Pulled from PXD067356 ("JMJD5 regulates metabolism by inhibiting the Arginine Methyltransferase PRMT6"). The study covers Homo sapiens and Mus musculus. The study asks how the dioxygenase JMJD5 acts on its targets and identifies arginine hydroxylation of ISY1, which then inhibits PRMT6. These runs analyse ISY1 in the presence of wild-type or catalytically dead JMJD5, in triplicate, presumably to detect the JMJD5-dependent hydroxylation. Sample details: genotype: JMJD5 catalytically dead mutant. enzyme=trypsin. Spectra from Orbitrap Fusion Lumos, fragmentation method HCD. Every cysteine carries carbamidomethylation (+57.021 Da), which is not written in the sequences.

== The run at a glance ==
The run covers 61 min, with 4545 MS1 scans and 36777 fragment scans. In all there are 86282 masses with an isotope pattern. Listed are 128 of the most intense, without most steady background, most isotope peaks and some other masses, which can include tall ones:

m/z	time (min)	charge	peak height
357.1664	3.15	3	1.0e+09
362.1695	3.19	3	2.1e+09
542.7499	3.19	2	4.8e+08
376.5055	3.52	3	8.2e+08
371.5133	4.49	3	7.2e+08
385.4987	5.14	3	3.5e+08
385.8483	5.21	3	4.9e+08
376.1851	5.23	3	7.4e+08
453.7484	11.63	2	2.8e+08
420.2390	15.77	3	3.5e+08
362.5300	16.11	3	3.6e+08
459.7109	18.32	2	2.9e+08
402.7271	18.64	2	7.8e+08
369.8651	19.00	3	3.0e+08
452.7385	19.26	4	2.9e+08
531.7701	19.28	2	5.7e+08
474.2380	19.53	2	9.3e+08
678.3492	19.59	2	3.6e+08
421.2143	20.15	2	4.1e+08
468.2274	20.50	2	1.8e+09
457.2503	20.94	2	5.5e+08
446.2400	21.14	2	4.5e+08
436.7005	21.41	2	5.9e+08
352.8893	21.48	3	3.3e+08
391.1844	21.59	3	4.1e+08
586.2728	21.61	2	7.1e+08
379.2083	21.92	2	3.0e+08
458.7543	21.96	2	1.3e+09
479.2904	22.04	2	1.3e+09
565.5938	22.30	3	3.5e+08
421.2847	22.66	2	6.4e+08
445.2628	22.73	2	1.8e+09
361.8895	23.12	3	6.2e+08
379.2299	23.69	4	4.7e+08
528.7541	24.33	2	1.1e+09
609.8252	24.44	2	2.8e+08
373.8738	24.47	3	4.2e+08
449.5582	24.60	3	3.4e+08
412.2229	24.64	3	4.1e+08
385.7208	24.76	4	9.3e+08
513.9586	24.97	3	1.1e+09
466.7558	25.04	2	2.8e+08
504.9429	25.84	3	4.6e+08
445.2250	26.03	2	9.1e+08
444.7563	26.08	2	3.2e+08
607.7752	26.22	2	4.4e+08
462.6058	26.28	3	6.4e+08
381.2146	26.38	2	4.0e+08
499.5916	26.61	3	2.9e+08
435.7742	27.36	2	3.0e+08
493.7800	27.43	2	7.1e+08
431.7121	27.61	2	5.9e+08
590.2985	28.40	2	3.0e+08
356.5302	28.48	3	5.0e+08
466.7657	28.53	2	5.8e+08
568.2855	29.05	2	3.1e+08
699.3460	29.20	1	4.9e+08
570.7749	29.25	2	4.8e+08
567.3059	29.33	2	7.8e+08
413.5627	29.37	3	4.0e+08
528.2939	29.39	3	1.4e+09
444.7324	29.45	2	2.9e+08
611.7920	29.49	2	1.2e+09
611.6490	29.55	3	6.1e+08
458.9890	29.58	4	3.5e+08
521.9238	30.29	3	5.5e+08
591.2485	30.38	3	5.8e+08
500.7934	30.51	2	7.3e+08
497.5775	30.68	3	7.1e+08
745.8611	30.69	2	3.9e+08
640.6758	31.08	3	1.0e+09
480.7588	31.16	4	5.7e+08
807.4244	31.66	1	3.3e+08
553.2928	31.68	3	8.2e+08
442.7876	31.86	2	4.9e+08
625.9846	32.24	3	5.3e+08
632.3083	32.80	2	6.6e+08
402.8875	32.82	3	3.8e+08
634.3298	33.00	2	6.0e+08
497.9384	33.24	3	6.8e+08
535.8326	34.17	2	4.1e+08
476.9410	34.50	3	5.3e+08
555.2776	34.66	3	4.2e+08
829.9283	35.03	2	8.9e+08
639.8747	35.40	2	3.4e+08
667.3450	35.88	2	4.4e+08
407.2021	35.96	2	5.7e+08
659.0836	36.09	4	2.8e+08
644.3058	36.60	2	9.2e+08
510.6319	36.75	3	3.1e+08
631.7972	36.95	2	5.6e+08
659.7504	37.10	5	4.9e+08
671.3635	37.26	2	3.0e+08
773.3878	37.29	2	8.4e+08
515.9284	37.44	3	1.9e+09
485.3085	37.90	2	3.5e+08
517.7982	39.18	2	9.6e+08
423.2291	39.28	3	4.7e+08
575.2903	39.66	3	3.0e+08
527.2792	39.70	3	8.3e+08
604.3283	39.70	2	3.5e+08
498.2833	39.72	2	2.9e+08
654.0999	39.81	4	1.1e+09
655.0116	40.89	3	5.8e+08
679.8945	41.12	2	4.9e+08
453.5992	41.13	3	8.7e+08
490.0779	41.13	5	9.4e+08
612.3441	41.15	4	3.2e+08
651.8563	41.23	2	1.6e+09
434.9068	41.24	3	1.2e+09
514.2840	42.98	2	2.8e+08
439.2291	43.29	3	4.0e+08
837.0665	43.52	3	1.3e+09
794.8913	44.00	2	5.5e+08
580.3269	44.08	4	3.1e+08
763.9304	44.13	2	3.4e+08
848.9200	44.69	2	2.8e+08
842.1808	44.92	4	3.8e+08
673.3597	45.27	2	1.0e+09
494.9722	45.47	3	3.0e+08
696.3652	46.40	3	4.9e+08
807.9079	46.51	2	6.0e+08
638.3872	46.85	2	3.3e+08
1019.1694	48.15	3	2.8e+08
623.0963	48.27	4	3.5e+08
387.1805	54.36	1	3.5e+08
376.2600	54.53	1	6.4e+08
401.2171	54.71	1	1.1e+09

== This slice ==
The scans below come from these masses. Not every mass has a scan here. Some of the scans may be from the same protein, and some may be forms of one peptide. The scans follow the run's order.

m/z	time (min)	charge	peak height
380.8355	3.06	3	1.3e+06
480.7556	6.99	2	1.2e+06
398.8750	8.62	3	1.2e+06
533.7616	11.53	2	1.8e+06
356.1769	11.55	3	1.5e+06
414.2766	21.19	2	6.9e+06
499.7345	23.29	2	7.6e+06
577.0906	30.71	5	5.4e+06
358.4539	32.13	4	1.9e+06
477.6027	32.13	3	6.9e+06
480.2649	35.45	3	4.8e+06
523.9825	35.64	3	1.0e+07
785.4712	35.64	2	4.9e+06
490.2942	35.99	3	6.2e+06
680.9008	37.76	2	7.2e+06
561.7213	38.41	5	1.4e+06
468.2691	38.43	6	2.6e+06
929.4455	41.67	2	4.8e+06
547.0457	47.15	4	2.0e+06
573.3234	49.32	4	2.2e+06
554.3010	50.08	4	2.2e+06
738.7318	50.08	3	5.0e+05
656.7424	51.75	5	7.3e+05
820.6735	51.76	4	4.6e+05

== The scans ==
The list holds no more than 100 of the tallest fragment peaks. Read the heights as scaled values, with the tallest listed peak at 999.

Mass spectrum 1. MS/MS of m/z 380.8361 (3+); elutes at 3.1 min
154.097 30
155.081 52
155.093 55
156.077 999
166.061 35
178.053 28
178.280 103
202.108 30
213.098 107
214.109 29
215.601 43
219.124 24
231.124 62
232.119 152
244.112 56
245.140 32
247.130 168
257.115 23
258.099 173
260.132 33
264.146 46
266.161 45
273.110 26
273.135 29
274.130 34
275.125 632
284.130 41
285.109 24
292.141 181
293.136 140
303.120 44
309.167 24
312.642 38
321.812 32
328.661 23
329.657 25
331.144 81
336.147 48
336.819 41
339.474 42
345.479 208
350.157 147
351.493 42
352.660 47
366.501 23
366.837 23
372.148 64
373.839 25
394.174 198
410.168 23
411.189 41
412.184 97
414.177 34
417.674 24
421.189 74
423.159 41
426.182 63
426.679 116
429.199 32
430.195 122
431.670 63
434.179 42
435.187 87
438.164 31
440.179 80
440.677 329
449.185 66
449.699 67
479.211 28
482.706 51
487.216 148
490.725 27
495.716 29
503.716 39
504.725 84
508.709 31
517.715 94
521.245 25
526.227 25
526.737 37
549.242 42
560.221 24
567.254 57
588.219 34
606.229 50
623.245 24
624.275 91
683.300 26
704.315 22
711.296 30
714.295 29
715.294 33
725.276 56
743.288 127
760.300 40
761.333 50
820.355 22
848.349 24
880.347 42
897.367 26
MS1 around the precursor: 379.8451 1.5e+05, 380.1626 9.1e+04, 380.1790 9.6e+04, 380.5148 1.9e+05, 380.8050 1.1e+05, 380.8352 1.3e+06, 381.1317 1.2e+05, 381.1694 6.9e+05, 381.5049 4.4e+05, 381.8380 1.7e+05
Fragment annotation: y1 at 156.077; y2 at 293.136; y3 at 430.195; y3^2+ at 215.601; y4 at 567.254; y4^2+ at 284.130; b5 at 487.216; y2-H2O at 275.125; y3-H2O at 412.184; y4-H2O at 549.242
Peptide: (+43.01)-TPSASSHHHH
Conf.: probable, 90%
From: Spermatogenesis-associated protein 31C1 (SPATA31C1, P0DKV0)

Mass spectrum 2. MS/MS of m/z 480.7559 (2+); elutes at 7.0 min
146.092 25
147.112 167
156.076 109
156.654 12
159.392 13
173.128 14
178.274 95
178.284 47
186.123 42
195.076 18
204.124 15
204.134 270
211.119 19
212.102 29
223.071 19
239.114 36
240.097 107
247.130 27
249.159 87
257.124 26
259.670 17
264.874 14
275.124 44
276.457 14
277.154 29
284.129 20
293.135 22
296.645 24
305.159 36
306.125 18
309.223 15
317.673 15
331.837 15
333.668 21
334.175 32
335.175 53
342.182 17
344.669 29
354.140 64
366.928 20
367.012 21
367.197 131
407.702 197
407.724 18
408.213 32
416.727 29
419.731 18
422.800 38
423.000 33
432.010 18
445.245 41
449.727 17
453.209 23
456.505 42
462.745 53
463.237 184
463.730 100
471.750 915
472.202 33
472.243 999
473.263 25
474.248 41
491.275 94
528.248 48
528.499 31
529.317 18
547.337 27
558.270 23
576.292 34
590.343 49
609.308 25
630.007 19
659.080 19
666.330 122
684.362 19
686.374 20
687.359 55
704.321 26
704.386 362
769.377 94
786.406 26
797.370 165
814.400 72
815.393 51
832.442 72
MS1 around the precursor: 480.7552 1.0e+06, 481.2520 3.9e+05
Fragment annotation: y1 at 147.112; y3 at 335.175; y4 at 491.275; y5 at 590.343; y6 at 704.386; y7 at 832.442; y7^2+ at 416.727; b2 at 257.124; b6^2+ at 342.182; b7 at 814.400; b7^2+ at 407.702; y4-H2O at 473.263; y4-NH3 at 474.248; y6-NH3 at 687.359; y7-NH3^2+ at 408.213; b2-H2O at 239.114; b2-NH3 at 240.097; b3-NH3 at 354.140; b4-NH3 at 453.209; b5-NH3 at 609.308; b5-NH3^2+ at 305.159; b6-NH3 at 666.330; b6-NH3^2+ at 333.668; b7-NH3 at 797.370; a7 at 786.406; prec-H2O^2+ at 471.750; prec-NH3^2+ at 472.243
Peptide: QQNVRGMK
Conf.: secure, 99%
From: Chromodomain-helicase-DNA-binding protein 1 (CHD1, O14646)

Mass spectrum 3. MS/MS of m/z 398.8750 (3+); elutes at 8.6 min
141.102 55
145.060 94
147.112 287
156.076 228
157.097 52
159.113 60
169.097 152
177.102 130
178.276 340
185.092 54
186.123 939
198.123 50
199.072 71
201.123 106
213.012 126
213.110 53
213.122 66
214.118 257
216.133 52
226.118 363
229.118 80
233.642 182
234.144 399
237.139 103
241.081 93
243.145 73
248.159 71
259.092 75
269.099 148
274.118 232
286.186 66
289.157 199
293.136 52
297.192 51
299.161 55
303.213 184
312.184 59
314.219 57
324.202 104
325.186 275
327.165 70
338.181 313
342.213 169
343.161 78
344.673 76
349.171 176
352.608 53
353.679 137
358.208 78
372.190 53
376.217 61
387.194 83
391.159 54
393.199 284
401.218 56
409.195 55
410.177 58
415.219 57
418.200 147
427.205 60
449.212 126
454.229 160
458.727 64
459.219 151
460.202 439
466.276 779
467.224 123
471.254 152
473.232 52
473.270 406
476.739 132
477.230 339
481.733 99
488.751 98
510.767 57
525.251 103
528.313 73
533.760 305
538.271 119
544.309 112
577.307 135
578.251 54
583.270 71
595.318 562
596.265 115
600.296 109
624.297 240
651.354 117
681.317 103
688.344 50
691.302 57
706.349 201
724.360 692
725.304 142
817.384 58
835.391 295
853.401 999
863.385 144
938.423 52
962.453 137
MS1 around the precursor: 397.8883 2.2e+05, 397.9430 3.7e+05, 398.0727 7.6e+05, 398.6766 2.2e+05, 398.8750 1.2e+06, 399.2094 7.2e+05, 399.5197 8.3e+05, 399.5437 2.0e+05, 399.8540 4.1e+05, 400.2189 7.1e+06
Fragment annotation: y1 at 147.112; y2 at 303.213; y3 at 466.276; y3^2+ at 233.642; y4 at 595.318; y5 at 724.360; y6 at 853.401; y6^2+ at 427.205; y7^2+ at 476.739; y8^2+ at 533.760; b2 at 243.145; b3 at 342.213; b4 at 471.254; b5 at 600.296; y2-NH3 at 286.186; y4-H2O at 577.307; y4-H2O^2+ at 289.157; y5-H2O at 706.349; y5-H2O^2+ at 353.679; y6-H2O at 835.391; y6-H2O^2+ at 418.200; y8-NH3^2+ at 525.251; b2-NH3 at 226.118; b3-H2O at 324.202; b3-NH3 at 325.186; b4-NH3 at 454.229; b5-NH3 at 583.270; a3 at 314.219; prec-NH3^3+ at 393.199; internal NV-CO at 186.123; internal VE-CO at 201.123; internal NV at 214.118; internal VE at 229.118; internal EE-H2O at 241.081; internal EE at 259.092; internal NVE at 343.161; internal EYR at 449.212; internal EEYR at 578.251
Peptide: KNVEEEYRK
Conf.: secure, 99%
From: Mediator of RNA polymerase II transcription subunit 23 (MED23, Q9ULK4)

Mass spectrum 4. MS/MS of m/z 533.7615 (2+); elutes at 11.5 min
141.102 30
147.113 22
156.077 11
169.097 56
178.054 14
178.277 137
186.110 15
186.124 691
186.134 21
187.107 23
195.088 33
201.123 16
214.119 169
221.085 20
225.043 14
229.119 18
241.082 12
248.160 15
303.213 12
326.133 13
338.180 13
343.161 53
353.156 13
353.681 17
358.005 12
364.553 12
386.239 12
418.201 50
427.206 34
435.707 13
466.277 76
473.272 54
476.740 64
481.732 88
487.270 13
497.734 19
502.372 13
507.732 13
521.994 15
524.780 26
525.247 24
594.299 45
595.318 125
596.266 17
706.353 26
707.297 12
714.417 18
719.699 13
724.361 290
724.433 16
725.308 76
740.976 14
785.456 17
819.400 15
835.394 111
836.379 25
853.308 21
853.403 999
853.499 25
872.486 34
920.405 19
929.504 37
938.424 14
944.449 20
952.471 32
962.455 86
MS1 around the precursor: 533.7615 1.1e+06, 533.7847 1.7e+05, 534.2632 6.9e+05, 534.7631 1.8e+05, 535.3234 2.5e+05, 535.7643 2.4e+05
Relative to scan 3, this peptide measures about 128.09 Da lighter. Recurring here: scan 3's y1, y2, y3, y4, y5, y6, y6^2+ and y7^2+. Shifted by that mass: scan 3's b3 to 214.119 (b2 here), b4 to 343.161 (b3 here).
Fragment annotation: y1 at 147.113; y2 at 303.213; y3 at 466.277; y4 at 595.318; y5 at 724.361; y6 at 853.403; y6^2+ at 427.206; y7 at 952.471; y7^2+ at 476.740; b2 at 214.119; b3 at 343.161; b7 at 920.405; y5-H2O at 706.353; y5-H2O^2+ at 353.681; y6-H2O at 835.394; y6-NH3 at 836.379; y6-H2O^2+ at 418.201; b3-NH3 at 326.133; a2 at 186.124; prec-NH3^2+ at 525.247; internal VE-CO at 201.123; internal VE at 229.119
Peptide: NVEEEYRK
Conf.: secure, 99%
From: Mediator of RNA polymerase II transcription subunit 23 (MED23, Q9ULK4)

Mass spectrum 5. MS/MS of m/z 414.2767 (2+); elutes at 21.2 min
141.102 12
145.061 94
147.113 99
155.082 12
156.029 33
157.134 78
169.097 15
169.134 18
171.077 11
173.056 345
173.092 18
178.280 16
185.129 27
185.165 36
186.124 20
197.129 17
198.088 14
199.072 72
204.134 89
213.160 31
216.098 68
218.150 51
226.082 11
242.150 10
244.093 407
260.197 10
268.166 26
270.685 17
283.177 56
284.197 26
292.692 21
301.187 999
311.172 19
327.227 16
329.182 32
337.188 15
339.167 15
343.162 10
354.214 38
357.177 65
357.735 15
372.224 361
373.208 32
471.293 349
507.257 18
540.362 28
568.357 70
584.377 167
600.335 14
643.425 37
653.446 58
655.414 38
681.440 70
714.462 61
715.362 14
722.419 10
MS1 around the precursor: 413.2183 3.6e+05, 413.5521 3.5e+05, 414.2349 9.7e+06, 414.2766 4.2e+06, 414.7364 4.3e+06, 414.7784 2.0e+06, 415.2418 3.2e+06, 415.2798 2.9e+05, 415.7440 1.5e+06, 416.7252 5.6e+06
Fragment annotation: y1 at 147.113; y2 at 260.197; y6 at 643.425; y7 at 714.462; y7^2+ at 357.735; b2 at 185.129; b3 at 242.150; b6 at 568.357; b7 at 681.440; a2 at 157.134; a6 at 540.362; a7 at 653.446
Peptide: LAGRGLIK
Conf.: probable, 90%
From: Mediator of RNA polymerase II transcription subunit 23 (MED23, Q9ULK4)
Probable second peptide in the scan: DGALVQPK (2+), giving b2 at 173.056; b3 at 244.093; b4 at 357.177; y3 at 372.224; y4 at 471.293; y5 at 584.377; y6 at 655.414

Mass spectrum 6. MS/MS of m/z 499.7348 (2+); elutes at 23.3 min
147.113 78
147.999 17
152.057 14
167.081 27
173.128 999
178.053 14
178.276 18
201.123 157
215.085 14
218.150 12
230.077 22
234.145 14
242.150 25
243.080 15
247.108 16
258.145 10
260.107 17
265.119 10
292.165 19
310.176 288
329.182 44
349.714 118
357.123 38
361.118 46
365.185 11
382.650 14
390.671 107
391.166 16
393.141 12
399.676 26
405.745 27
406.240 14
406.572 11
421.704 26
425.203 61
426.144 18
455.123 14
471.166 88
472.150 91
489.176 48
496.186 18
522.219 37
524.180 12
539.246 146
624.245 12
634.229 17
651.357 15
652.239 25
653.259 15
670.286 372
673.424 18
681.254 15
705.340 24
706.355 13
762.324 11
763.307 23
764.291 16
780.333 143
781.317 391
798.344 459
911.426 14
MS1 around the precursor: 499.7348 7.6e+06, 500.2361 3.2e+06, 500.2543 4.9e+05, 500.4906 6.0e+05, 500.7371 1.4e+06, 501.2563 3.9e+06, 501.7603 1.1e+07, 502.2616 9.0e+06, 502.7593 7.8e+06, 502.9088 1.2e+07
Fragment annotation: y1 at 147.113; y2 at 310.176; y3 at 425.203; y4 at 539.246; y5 at 670.286; y6 at 798.344; y6^2+ at 399.676; y7 at 911.426; b2 at 201.123; b3 at 329.182; y2-H2O at 292.165; y4-NH3 at 522.219; y5-NH3 at 653.259; y6-H2O at 780.333; y6-NH3 at 781.317; y6-H2O^2+ at 390.671; y6-NH3^2+ at 391.166; a2 at 173.128; internal ND at 230.077; internal LQ at 242.150; internal QM at 260.107; internal MND at 361.118; internal NDY at 393.141; internal QMND at 489.176; internal MNDY at 524.180
Peptide: SLQMNDYK
Conf.: secure, 99%
From: Mediator of RNA polymerase II transcription subunit 23 (MED23, Q9ULK4)

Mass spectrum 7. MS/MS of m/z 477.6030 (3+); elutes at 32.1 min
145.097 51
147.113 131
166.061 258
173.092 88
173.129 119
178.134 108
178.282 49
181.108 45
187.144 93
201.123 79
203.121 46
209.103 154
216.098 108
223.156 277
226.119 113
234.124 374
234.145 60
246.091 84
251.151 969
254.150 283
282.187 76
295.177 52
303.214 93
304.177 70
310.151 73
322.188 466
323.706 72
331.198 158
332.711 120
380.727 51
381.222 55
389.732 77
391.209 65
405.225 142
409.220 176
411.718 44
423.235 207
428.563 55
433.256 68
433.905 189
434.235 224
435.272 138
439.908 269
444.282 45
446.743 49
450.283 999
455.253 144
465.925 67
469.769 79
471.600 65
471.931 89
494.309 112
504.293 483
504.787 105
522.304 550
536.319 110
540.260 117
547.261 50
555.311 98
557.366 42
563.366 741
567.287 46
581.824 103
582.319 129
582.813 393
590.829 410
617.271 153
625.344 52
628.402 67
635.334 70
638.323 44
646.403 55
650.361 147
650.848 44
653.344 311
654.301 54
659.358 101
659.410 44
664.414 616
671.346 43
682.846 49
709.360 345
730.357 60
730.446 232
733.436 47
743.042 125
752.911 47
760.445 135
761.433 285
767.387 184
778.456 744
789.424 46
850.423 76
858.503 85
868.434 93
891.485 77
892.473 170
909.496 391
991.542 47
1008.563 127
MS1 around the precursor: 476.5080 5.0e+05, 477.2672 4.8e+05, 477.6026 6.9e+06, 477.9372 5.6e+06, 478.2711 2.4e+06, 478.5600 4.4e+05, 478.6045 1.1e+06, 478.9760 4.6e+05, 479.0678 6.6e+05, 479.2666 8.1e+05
Fragment annotation: y1 at 147.113; y2 at 303.214; y3 at 450.283; y4 at 563.366; y4^2+ at 282.187; y5 at 664.414; y5^2+ at 332.711; y6 at 778.456; y6^2+ at 389.732; y7 at 909.496; y7^2+ at 455.253; y8 at 1008.563; y8^2+ at 504.787; y9^2+ at 555.311; y10^2+ at 590.829; y11^2+ at 659.358; y11^3+ at 439.908; b2 at 251.151; b3 at 322.188; b4 at 423.235; b5 at 522.304; b6 at 653.344; b7 at 767.387; b8 at 868.434; y3-NH3 at 433.256; y5-H2O at 646.403; y5-H2O^2+ at 323.706; y6-H2O at 760.445; y6-NH3 at 761.433; y6-H2O^2+ at 380.727; y6-NH3^2+ at 381.222; y7-H2O at 891.485; y7-NH3 at 892.473; y7-NH3^2+ at 446.743; y8-NH3 at 991.542; y10-H2O^2+ at 581.824; y10-NH3^2+ at 582.319; y11-NH3^2+ at 650.848; b3-H2O at 304.177; b4-H2O at 405.225; b5-H2O at 504.293; b6-H2O at 635.334; b8-H2O at 850.423; a2 at 223.156; a5 at 494.309; prec-H2O^3+ at 471.600; prec-NH3^3+ at 471.931; internal AT-CO at 145.097; internal AT at 173.092; internal TV-CO at 173.129; internal HA-CO at 181.108; internal TV at 201.123; internal HA at 209.103; internal NT at 216.098; internal MN at 246.091; internal HAT at 310.151; internal HATV at 409.220
Peptide: LHATVMNTLFRK
Conf.: secure, 99%
From: Isoform 2 of Activating signal cointegrator 1 complex subunit 1 (ASCC1, Q8N9N2-2) (or a close relative)

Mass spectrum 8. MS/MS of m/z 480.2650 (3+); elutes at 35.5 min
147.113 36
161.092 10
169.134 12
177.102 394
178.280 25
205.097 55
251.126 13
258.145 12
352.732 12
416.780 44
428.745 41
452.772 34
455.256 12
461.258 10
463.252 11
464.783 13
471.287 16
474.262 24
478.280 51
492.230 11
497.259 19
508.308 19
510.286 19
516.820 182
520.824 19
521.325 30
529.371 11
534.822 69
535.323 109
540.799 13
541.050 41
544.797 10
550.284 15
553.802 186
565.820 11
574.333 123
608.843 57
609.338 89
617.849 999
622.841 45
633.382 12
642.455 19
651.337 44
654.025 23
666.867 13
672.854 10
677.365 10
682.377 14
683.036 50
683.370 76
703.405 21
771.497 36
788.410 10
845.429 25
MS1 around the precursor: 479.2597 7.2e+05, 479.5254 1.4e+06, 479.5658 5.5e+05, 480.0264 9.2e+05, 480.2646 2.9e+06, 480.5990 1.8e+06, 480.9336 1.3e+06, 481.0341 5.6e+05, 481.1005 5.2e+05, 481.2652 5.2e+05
Fragment annotation: y1 at 147.113; y6^2+ at 416.780; y8^2+ at 516.820; y9^2+ at 574.333; y10^2+ at 617.849; y11^3+ at 461.258; b2 at 205.097; y8-NH3^2+ at 508.308; y9-NH3^2+ at 565.820; y10-H2O^2+ at 608.843; y10-NH3^2+ at 609.338; y11-H2O^2+ at 682.377; a2 at 177.102; prec-H2O^3+ at 474.262
Peptide: GFSDAEIRRFIK
Conf.: probable, 90%
From: Chromodomain-helicase-DNA-binding protein 1 (CHD1, O14646)

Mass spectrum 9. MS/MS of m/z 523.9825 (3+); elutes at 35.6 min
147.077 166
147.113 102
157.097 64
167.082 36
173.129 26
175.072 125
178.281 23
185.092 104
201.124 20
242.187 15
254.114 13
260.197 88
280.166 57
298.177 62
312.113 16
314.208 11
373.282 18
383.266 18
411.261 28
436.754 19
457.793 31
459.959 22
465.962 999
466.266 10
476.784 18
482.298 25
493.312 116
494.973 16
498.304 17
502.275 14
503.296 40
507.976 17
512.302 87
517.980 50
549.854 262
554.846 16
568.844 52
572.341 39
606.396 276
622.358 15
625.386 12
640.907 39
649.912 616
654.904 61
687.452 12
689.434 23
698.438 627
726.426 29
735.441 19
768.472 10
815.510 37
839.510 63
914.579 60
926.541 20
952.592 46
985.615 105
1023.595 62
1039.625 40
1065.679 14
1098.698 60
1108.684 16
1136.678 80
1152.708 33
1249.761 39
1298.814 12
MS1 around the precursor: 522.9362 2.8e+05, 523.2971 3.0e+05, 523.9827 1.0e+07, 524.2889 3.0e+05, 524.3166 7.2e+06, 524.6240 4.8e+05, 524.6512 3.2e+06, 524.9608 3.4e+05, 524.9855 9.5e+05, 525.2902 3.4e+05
Fragment annotation: y1 at 147.113; y2 at 260.197; y3 at 373.282; y6 at 687.452; y7 at 815.510; y8 at 914.579; y8^2+ at 457.793; y9 at 985.615; y9^2+ at 493.312; y10 at 1098.698; y10^2+ at 549.854; y11^2+ at 606.396; y12 at 1298.814; y12^2+ at 649.912; y13^2+ at 698.438; y13^3+ at 465.962; y14^3+ at 494.973; b2 at 175.072; y2-H2O at 242.187; y12-H2O^2+ at 640.907; y13-H2O^2+ at 689.434; b3-H2O at 254.114; a2 at 147.077; prec-H2O^3+ at 517.980; internal SP-CO at 157.097; internal SP-H2O at 167.082; internal SI-CO at 173.129; internal SP at 185.092; internal SI at 201.124; internal PSI-H2O at 280.166; internal PSI at 298.177; internal SIL at 314.208; internal PSIL at 411.261; internal PSILA at 482.298
Peptide: SSPSILAVQRSAILK
Conf.: secure, 99%
From: Chromodomain-helicase-DNA-binding protein 1 (CHD1, O14646)

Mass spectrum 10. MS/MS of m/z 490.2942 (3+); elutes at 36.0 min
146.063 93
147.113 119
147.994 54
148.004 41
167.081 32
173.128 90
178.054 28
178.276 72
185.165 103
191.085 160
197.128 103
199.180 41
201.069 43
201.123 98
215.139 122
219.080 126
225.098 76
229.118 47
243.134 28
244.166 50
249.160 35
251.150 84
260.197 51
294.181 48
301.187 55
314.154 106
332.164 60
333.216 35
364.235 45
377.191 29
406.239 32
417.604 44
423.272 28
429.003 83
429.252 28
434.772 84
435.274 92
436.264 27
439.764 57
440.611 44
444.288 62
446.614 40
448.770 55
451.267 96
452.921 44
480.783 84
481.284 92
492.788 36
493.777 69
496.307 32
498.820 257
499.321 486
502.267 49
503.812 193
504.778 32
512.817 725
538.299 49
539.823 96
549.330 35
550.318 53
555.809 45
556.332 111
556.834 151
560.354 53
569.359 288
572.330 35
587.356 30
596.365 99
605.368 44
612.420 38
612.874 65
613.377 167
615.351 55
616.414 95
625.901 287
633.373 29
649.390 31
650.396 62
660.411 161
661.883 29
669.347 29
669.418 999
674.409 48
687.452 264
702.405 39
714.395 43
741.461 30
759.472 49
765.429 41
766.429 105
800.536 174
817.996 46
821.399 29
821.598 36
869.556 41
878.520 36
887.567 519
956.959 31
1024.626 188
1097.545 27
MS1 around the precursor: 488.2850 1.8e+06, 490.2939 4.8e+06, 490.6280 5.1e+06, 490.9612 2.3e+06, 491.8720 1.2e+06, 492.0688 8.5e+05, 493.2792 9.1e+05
Fragment annotation: y1 at 147.113; y2 at 260.197; y5 at 616.414; y6 at 687.452; y7 at 800.536; y8 at 887.567; y8^2+ at 444.288; y9 at 1024.626; y9^2+ at 512.817; y10^2+ at 569.359; y11^2+ at 625.901; y11^3+ at 417.604; y12^2+ at 669.418; y12^3+ at 446.614; b2 at 219.080; b3 at 332.164; b10^2+ at 555.809; b12^2+ at 661.883; y8-H2O at 869.556; y9-H2O^2+ at 503.812; y10-H2O^2+ at 560.354; y12-H2O^2+ at 660.411; b2-H2O at 201.069; b3-H2O at 314.154; a2 at 191.085; internal SL-CO at 173.128; internal SL at 201.123; internal HS at 225.098; internal IH at 251.150; internal LIH at 364.235; internal SLIH at 451.267
Peptide: MSLIHSIATRVIK
Conf.: secure, 99%
From: Mediator of RNA polymerase II transcription subunit 23 (MED23, Q9ULK4)

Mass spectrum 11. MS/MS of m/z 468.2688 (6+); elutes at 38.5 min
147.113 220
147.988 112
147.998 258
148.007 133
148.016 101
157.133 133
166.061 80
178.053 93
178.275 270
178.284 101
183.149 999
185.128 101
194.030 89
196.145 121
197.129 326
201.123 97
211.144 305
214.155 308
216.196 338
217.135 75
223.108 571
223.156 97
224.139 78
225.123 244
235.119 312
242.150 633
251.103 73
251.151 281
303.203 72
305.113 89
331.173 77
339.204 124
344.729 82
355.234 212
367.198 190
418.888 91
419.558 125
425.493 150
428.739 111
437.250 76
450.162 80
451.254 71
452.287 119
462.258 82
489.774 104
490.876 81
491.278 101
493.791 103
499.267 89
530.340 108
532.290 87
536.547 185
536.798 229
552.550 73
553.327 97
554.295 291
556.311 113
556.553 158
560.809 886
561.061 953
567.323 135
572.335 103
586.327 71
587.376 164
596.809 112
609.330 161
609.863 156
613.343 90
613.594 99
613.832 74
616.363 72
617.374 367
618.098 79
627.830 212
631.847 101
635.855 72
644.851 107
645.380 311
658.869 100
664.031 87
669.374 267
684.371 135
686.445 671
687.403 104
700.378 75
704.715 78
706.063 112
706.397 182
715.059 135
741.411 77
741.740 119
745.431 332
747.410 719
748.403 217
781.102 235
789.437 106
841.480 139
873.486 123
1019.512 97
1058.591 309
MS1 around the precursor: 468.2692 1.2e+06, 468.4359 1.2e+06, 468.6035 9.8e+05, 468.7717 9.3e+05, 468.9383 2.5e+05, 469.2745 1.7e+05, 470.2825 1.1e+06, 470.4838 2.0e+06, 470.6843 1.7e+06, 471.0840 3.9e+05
Fragment annotation: y1 at 147.113; y4 at 530.340; y5 at 617.374; y6 at 745.431; y7 at 873.486; y7^2+ at 437.250; y8^2+ at 493.791; y9^2+ at 567.323; y10^2+ at 631.847; y11^2+ at 700.378; y16^3+ at 669.374; y17^3+ at 715.059; y18^3+ at 747.410; b2 at 242.150; b3 at 355.234; b4 at 452.287; y7-NH3^2+ at 428.739; b2-H2O at 224.139; b2-NH3 at 225.123; a2 at 214.155; internal QIP at 339.204; internal PIPHS at 532.290
Peptide: LQIPIPHSLRLHHEFLQQSLRNK
Conf.: secure, 99%
From: Mediator of RNA polymerase II transcription subunit 23 (MED23, Q9ULK4)

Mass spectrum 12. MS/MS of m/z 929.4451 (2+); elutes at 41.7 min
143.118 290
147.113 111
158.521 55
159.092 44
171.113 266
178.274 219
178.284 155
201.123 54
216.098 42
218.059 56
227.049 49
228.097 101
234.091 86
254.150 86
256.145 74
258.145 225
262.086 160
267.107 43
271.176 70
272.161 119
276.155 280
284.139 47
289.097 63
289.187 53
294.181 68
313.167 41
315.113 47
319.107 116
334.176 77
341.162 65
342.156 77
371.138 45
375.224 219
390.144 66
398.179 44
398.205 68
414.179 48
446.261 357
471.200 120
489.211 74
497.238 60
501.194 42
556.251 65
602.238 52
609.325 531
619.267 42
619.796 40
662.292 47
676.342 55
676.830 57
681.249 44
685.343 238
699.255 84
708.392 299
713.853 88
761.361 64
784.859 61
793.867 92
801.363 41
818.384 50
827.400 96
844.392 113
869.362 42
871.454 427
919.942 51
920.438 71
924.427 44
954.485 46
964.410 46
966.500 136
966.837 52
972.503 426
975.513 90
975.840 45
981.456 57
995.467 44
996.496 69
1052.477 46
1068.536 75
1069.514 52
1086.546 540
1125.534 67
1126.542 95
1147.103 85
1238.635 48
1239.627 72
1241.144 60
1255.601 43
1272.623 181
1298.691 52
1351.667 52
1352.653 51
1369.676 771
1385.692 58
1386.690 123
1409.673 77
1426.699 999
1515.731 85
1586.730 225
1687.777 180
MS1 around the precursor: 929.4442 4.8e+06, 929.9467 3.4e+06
Fragment annotation: y1 at 147.113; y2 at 276.155; y3 at 375.224; y4 at 446.261; y5 at 609.325; y6 at 708.392; y7 at 871.454; y8 at 972.503; y9 at 1086.546; y10 at 1272.623; y11 at 1369.676; y11^2+ at 685.343; y12 at 1426.699; y12^2+ at 713.853; y13 at 1586.730; y13^2+ at 793.867; y14 at 1687.777; y14^2+ at 844.392; b2 at 171.113; b3 at 272.161; b5 at 489.211; y2-H2O at 258.145; y8-H2O at 954.485; y9-H2O at 1068.536; y9-NH3 at 1069.514; y10-NH3 at 1255.601; y11-H2O at 1351.667; y11-NH3 at 1352.653; y11-H2O^2+ at 676.342; y11-NH3^2+ at 676.830; y12-NH3 at 1409.673; y13-H2O^2+ at 784.859; b3-H2O at 254.150; b4-H2O at 414.179; b5-H2O at 471.200; b8-NH3 at 869.362; a2 at 143.118; prec-H2O^2+ at 920.438; internal VT at 201.123; internal NT at 216.098; internal CG at 218.059; internal TC-CO at 234.091; internal PW-CO at 256.145; internal TC at 262.086; internal PW at 284.139; internal CGP at 315.113; internal TCG at 319.107; internal VYA at 334.176; internal GPW at 341.162; internal PWN at 398.179; internal YVYA at 497.238; internal CGPW at 501.194; internal PWNTY at 662.292; internal PWNTYV at 761.361; imm W at 159.092
Peptide: AVTCGPWNTYVYAVEK
Conf.: secure, 99%
From: RCC1 domain-containing protein 1 (RCCD1, A6NED2)

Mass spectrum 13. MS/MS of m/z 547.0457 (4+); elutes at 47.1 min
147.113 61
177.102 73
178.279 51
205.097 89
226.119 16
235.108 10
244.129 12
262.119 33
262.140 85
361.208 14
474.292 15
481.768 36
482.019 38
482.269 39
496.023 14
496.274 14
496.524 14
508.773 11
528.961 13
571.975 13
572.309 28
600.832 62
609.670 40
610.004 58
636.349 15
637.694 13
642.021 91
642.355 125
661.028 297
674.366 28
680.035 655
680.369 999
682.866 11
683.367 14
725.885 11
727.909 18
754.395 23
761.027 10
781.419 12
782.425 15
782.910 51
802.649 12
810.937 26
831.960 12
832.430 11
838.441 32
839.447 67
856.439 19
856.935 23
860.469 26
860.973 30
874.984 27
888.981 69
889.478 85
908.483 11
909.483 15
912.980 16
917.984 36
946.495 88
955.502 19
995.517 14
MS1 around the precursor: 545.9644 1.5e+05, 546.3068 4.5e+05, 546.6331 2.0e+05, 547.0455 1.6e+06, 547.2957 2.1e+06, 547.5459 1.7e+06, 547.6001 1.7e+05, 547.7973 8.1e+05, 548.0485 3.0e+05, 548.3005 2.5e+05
Fragment annotation: y1 at 147.113; y2 at 262.140; y3 at 361.208; y4 at 474.292; y6 at 674.366; y9^2+ at 508.773; y11^2+ at 600.832; y14^3+ at 528.961; y15^3+ at 571.975; y16^3+ at 609.670; y17^4+ at 481.768; y18^3+ at 661.028; y18^4+ at 496.023; y19^3+ at 680.035; b2 at 205.097; b3 at 262.119; b16^2+ at 856.439; b17^2+ at 912.980; y2-H2O at 244.129; b15-H2O^2+ at 782.910; a2 at 177.102; y17^4+ 13C at 482.019; y17^4+ 13C2 at 482.269; y18^4+ 13C at 496.274; y18^4+ 13C2 at 496.524; y16^3+ 13C at 610.004; y19^3+ 13C at 680.369; b16^2+ 13C at 856.935
Peptide: FGGPLERLDAIARDAELVDK
Conf.: secure, 99%
From: Chromodomain-helicase-DNA-binding protein 1 (CHD1, O14646)

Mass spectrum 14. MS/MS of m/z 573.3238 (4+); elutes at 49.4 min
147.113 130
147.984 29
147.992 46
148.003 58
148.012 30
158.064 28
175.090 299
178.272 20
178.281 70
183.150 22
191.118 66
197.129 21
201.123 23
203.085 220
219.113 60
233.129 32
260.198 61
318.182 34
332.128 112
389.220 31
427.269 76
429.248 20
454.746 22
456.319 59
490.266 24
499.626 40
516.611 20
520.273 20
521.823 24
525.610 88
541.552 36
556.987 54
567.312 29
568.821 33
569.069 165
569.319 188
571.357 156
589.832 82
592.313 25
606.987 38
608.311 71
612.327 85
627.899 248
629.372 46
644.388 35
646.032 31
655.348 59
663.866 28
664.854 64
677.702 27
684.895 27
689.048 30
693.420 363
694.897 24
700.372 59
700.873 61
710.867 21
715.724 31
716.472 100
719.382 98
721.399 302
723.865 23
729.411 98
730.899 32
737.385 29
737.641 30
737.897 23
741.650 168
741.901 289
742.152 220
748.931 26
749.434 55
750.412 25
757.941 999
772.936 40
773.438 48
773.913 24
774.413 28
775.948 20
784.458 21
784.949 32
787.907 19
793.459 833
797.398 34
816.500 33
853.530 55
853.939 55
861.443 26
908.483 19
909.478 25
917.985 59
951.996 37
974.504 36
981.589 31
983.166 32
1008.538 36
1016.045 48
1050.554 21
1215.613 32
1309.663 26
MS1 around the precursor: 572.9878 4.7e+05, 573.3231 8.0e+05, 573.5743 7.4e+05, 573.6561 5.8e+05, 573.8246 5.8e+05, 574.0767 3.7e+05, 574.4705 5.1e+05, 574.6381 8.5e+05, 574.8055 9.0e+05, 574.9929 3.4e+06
Fragment annotation: y1 at 147.113; y2 at 260.198; y4 at 456.319; y6 at 716.472; y7 at 853.530; y7^2+ at 427.269; y8 at 981.589; y17^3+ at 646.032; y18^3+ at 689.048; y19^3+ at 721.399; b11^2+ at 589.832; b12^2+ at 655.348; b13^2+ at 719.382; b14^2+ at 787.907; b14^3+ at 525.610; b15^2+ at 861.443; b16^2+ at 917.985; b16^3+ at 612.327; b18^2+ at 1016.045; b18^3+ at 677.702; b13-NH3^2+ at 710.867; b16-NH3^2+ at 909.478; prec-H2O^4+ at 568.821; prec-NH3^4+ at 569.069; prec-NH3^4+ 13C at 569.319
Peptide: KPEERSPLVAAMQHFLPVLK
Conf.: secure, 99%
From: Importin-7 (IPO7, O95373)

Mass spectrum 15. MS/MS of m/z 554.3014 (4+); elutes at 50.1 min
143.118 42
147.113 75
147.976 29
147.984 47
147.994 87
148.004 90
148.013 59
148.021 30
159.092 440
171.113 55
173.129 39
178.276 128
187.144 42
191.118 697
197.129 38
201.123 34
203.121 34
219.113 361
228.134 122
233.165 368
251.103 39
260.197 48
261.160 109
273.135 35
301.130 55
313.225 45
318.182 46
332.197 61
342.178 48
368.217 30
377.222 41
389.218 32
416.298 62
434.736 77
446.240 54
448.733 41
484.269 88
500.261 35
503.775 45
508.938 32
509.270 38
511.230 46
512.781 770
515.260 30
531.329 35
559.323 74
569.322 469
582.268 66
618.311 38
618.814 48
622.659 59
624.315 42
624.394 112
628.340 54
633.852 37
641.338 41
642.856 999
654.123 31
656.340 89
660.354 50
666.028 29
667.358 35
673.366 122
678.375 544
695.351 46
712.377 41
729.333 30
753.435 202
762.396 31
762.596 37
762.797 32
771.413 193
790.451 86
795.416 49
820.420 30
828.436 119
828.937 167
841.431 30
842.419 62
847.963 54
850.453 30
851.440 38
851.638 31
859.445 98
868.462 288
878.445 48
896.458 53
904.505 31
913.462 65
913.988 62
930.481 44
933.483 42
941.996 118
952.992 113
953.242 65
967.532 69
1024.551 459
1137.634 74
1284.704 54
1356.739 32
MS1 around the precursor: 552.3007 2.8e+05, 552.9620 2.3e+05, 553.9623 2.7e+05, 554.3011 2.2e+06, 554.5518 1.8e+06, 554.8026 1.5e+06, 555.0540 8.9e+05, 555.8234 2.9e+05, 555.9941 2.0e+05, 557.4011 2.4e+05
Fragment annotation: y1 at 147.113; y2 at 260.197; y3 at 416.298; y5 at 624.394; y6 at 753.435; y6^2+ at 377.222; y7 at 868.462; y7^2+ at 434.736; y8 at 967.532; y8^2+ at 484.269; y9 at 1024.551; y9^2+ at 512.781; y10 at 1137.634; y10^2+ at 569.322; y11 at 1284.704; y11^2+ at 642.856; y12^2+ at 678.375; y13^2+ at 771.413; y14^2+ at 828.436; y17^2+ at 941.996; y17^3+ at 628.340; y18^3+ at 666.028; b2 at 219.113; b3 at 332.197; b4 at 389.218; b5 at 446.240; b6 at 559.323; b7 at 673.366; b8 at 859.445; b9 at 930.481; y6-H2O^2+ at 368.217; y7-H2O at 850.453; y7-NH3 at 851.440; y9-H2O^2+ at 503.775; y11-H2O^2+ at 633.852; y17-NH3^2+ at 933.483; b7-NH3 at 656.340; b8-H2O at 841.431; b8-NH3 at 842.419; b9-NH3 at 913.462; a2 at 191.118; a6 at 531.329; internal LG-CO at 143.118; internal LG at 171.113; internal LN at 228.134; internal FL-CO at 233.165; internal FL at 261.160; internal NW-CO at 273.135; internal NW at 301.130; internal FLG at 318.182; internal GGLN at 342.178; imm W at 159.092; y14^2+ 13C at 828.937
Peptide: AFLGGLNWAFIGVDEAHRLK
Conf.: secure, 99%
From: Chromodomain-helicase-DNA-binding protein 1 (CHD1, O14646)

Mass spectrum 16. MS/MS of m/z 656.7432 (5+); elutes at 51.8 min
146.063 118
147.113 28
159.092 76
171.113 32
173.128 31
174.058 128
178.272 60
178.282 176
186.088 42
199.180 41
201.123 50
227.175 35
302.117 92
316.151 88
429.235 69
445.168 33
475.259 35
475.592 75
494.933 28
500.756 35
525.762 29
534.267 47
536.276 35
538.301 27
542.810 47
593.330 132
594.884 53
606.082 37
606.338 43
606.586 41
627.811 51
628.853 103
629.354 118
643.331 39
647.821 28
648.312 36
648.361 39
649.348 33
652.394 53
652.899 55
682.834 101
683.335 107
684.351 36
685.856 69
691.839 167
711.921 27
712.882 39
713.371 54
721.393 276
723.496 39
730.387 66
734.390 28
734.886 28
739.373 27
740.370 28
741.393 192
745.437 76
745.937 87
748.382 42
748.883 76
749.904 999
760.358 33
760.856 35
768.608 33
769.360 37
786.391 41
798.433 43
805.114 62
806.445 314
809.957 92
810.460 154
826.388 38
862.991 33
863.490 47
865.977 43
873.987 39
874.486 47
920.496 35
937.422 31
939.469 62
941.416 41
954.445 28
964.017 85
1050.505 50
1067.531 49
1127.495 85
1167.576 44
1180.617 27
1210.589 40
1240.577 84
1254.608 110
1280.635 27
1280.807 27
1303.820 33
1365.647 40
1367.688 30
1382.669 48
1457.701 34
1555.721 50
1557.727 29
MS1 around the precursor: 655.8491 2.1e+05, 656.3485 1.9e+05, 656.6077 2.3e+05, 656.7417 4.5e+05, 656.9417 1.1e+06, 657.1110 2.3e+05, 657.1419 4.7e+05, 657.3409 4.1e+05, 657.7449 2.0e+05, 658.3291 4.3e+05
Fragment annotation: y1 at 147.113; y9^2+ at 542.810; y10^2+ at 593.330; y11^2+ at 628.853; y13^2+ at 721.393; y14^2+ at 749.904; y15^2+ at 806.445; y16^2+ at 862.991; y17^2+ at 920.496; y18^2+ at 964.017; b1 at 174.058; b2 at 302.117; b8 at 941.416; b9 at 1127.495; b10 at 1240.577; b13 at 1555.721; y12-H2O^2+ at 648.361; y13-NH3^2+ at 712.882; y14-NH3^2+ at 741.393; b13-H2O^2+ at 769.360; b14-NH3^2+ at 826.388; a1 at 146.063; internal LG at 171.113; internal LS-CO at 173.128; internal GQ at 186.088; internal LL-CO at 199.180; internal LS at 201.123; internal LL at 227.175; internal LSD at 316.151; internal LLSD at 429.235; imm W at 159.092; y11^2+ 13C at 629.354; y16^2+ 13C at 863.490
Peptide: (+42.01)-MQSTSNHLWLLSDILGQGATANVFRGRHK
Conf.: secure, 99%
From: Serine/threonine-protein kinase TBK1 (TBK1, Q9UHD2)

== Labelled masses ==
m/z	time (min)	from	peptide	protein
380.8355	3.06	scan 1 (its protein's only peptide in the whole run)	(+43.01)-TPSASSHHHH	SPATA31C1 (rests on one peptide)
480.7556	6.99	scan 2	QQNVRGMK	CHD1
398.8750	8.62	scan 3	KNVEEEYRK	MED23
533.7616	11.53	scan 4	NVEEEYRK	MED23
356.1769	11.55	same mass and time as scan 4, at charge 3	NVEEEYRK	MED23
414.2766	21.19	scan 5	LAGRGLIK	MED23
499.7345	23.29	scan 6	SLQMNDYK	MED23
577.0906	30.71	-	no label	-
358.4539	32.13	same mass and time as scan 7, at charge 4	LHATVMNTLFRK	ASCC1 (or a close relative)
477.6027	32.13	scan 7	LHATVMNTLFRK	ASCC1 (or a close relative)
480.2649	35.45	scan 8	GFSDAEIRRFIK	CHD1
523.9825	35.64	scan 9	SSPSILAVQRSAILK	CHD1
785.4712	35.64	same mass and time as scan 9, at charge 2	SSPSILAVQRSAILK	CHD1
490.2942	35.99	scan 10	MSLIHSIATRVIK	MED23
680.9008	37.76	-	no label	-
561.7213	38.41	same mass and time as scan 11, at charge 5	LQIPIPHSLRLHHEFLQQSLRNK	MED23
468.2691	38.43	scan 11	LQIPIPHSLRLHHEFLQQSLRNK	MED23
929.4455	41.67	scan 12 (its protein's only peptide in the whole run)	AVTCGPWNTYVYAVEK	RCCD1 (rests on one peptide)
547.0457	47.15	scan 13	FGGPLERLDAIARDAELVDK	CHD1
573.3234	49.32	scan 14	KPEERSPLVAAMQHFLPVLK	IPO7
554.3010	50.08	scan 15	AFLGGLNWAFIGVDEAHRLK	CHD1
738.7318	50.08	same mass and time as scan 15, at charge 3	AFLGGLNWAFIGVDEAHRLK	CHD1
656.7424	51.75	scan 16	(+42.01)-MQSTSNHLWLLSDILGQGATANVFRGRHK	TBK1
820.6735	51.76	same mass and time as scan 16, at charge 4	(+42.01)-MQSTSNHLWLLSDILGQGATANVFRGRHK	TBK1

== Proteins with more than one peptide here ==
- Scans 2, 8, 9, 13 and 15: 5 peptides of Chromodomain-helicase-DNA-binding protein 1 (CHD1, O14646). These scans cover residues 89-103, 340-347, 601-620, 1125-1136 and 1141-1160 of its 1710 residues.
- Scans 3, 4, 5, 6, 10 and 11: 6 peptides of Mediator of RNA polymerase II transcription subunit 23 (MED23, Q9ULK4). These scans cover residues 360-367, 443-473, 537-549 and 758-766 of its 1368 residues.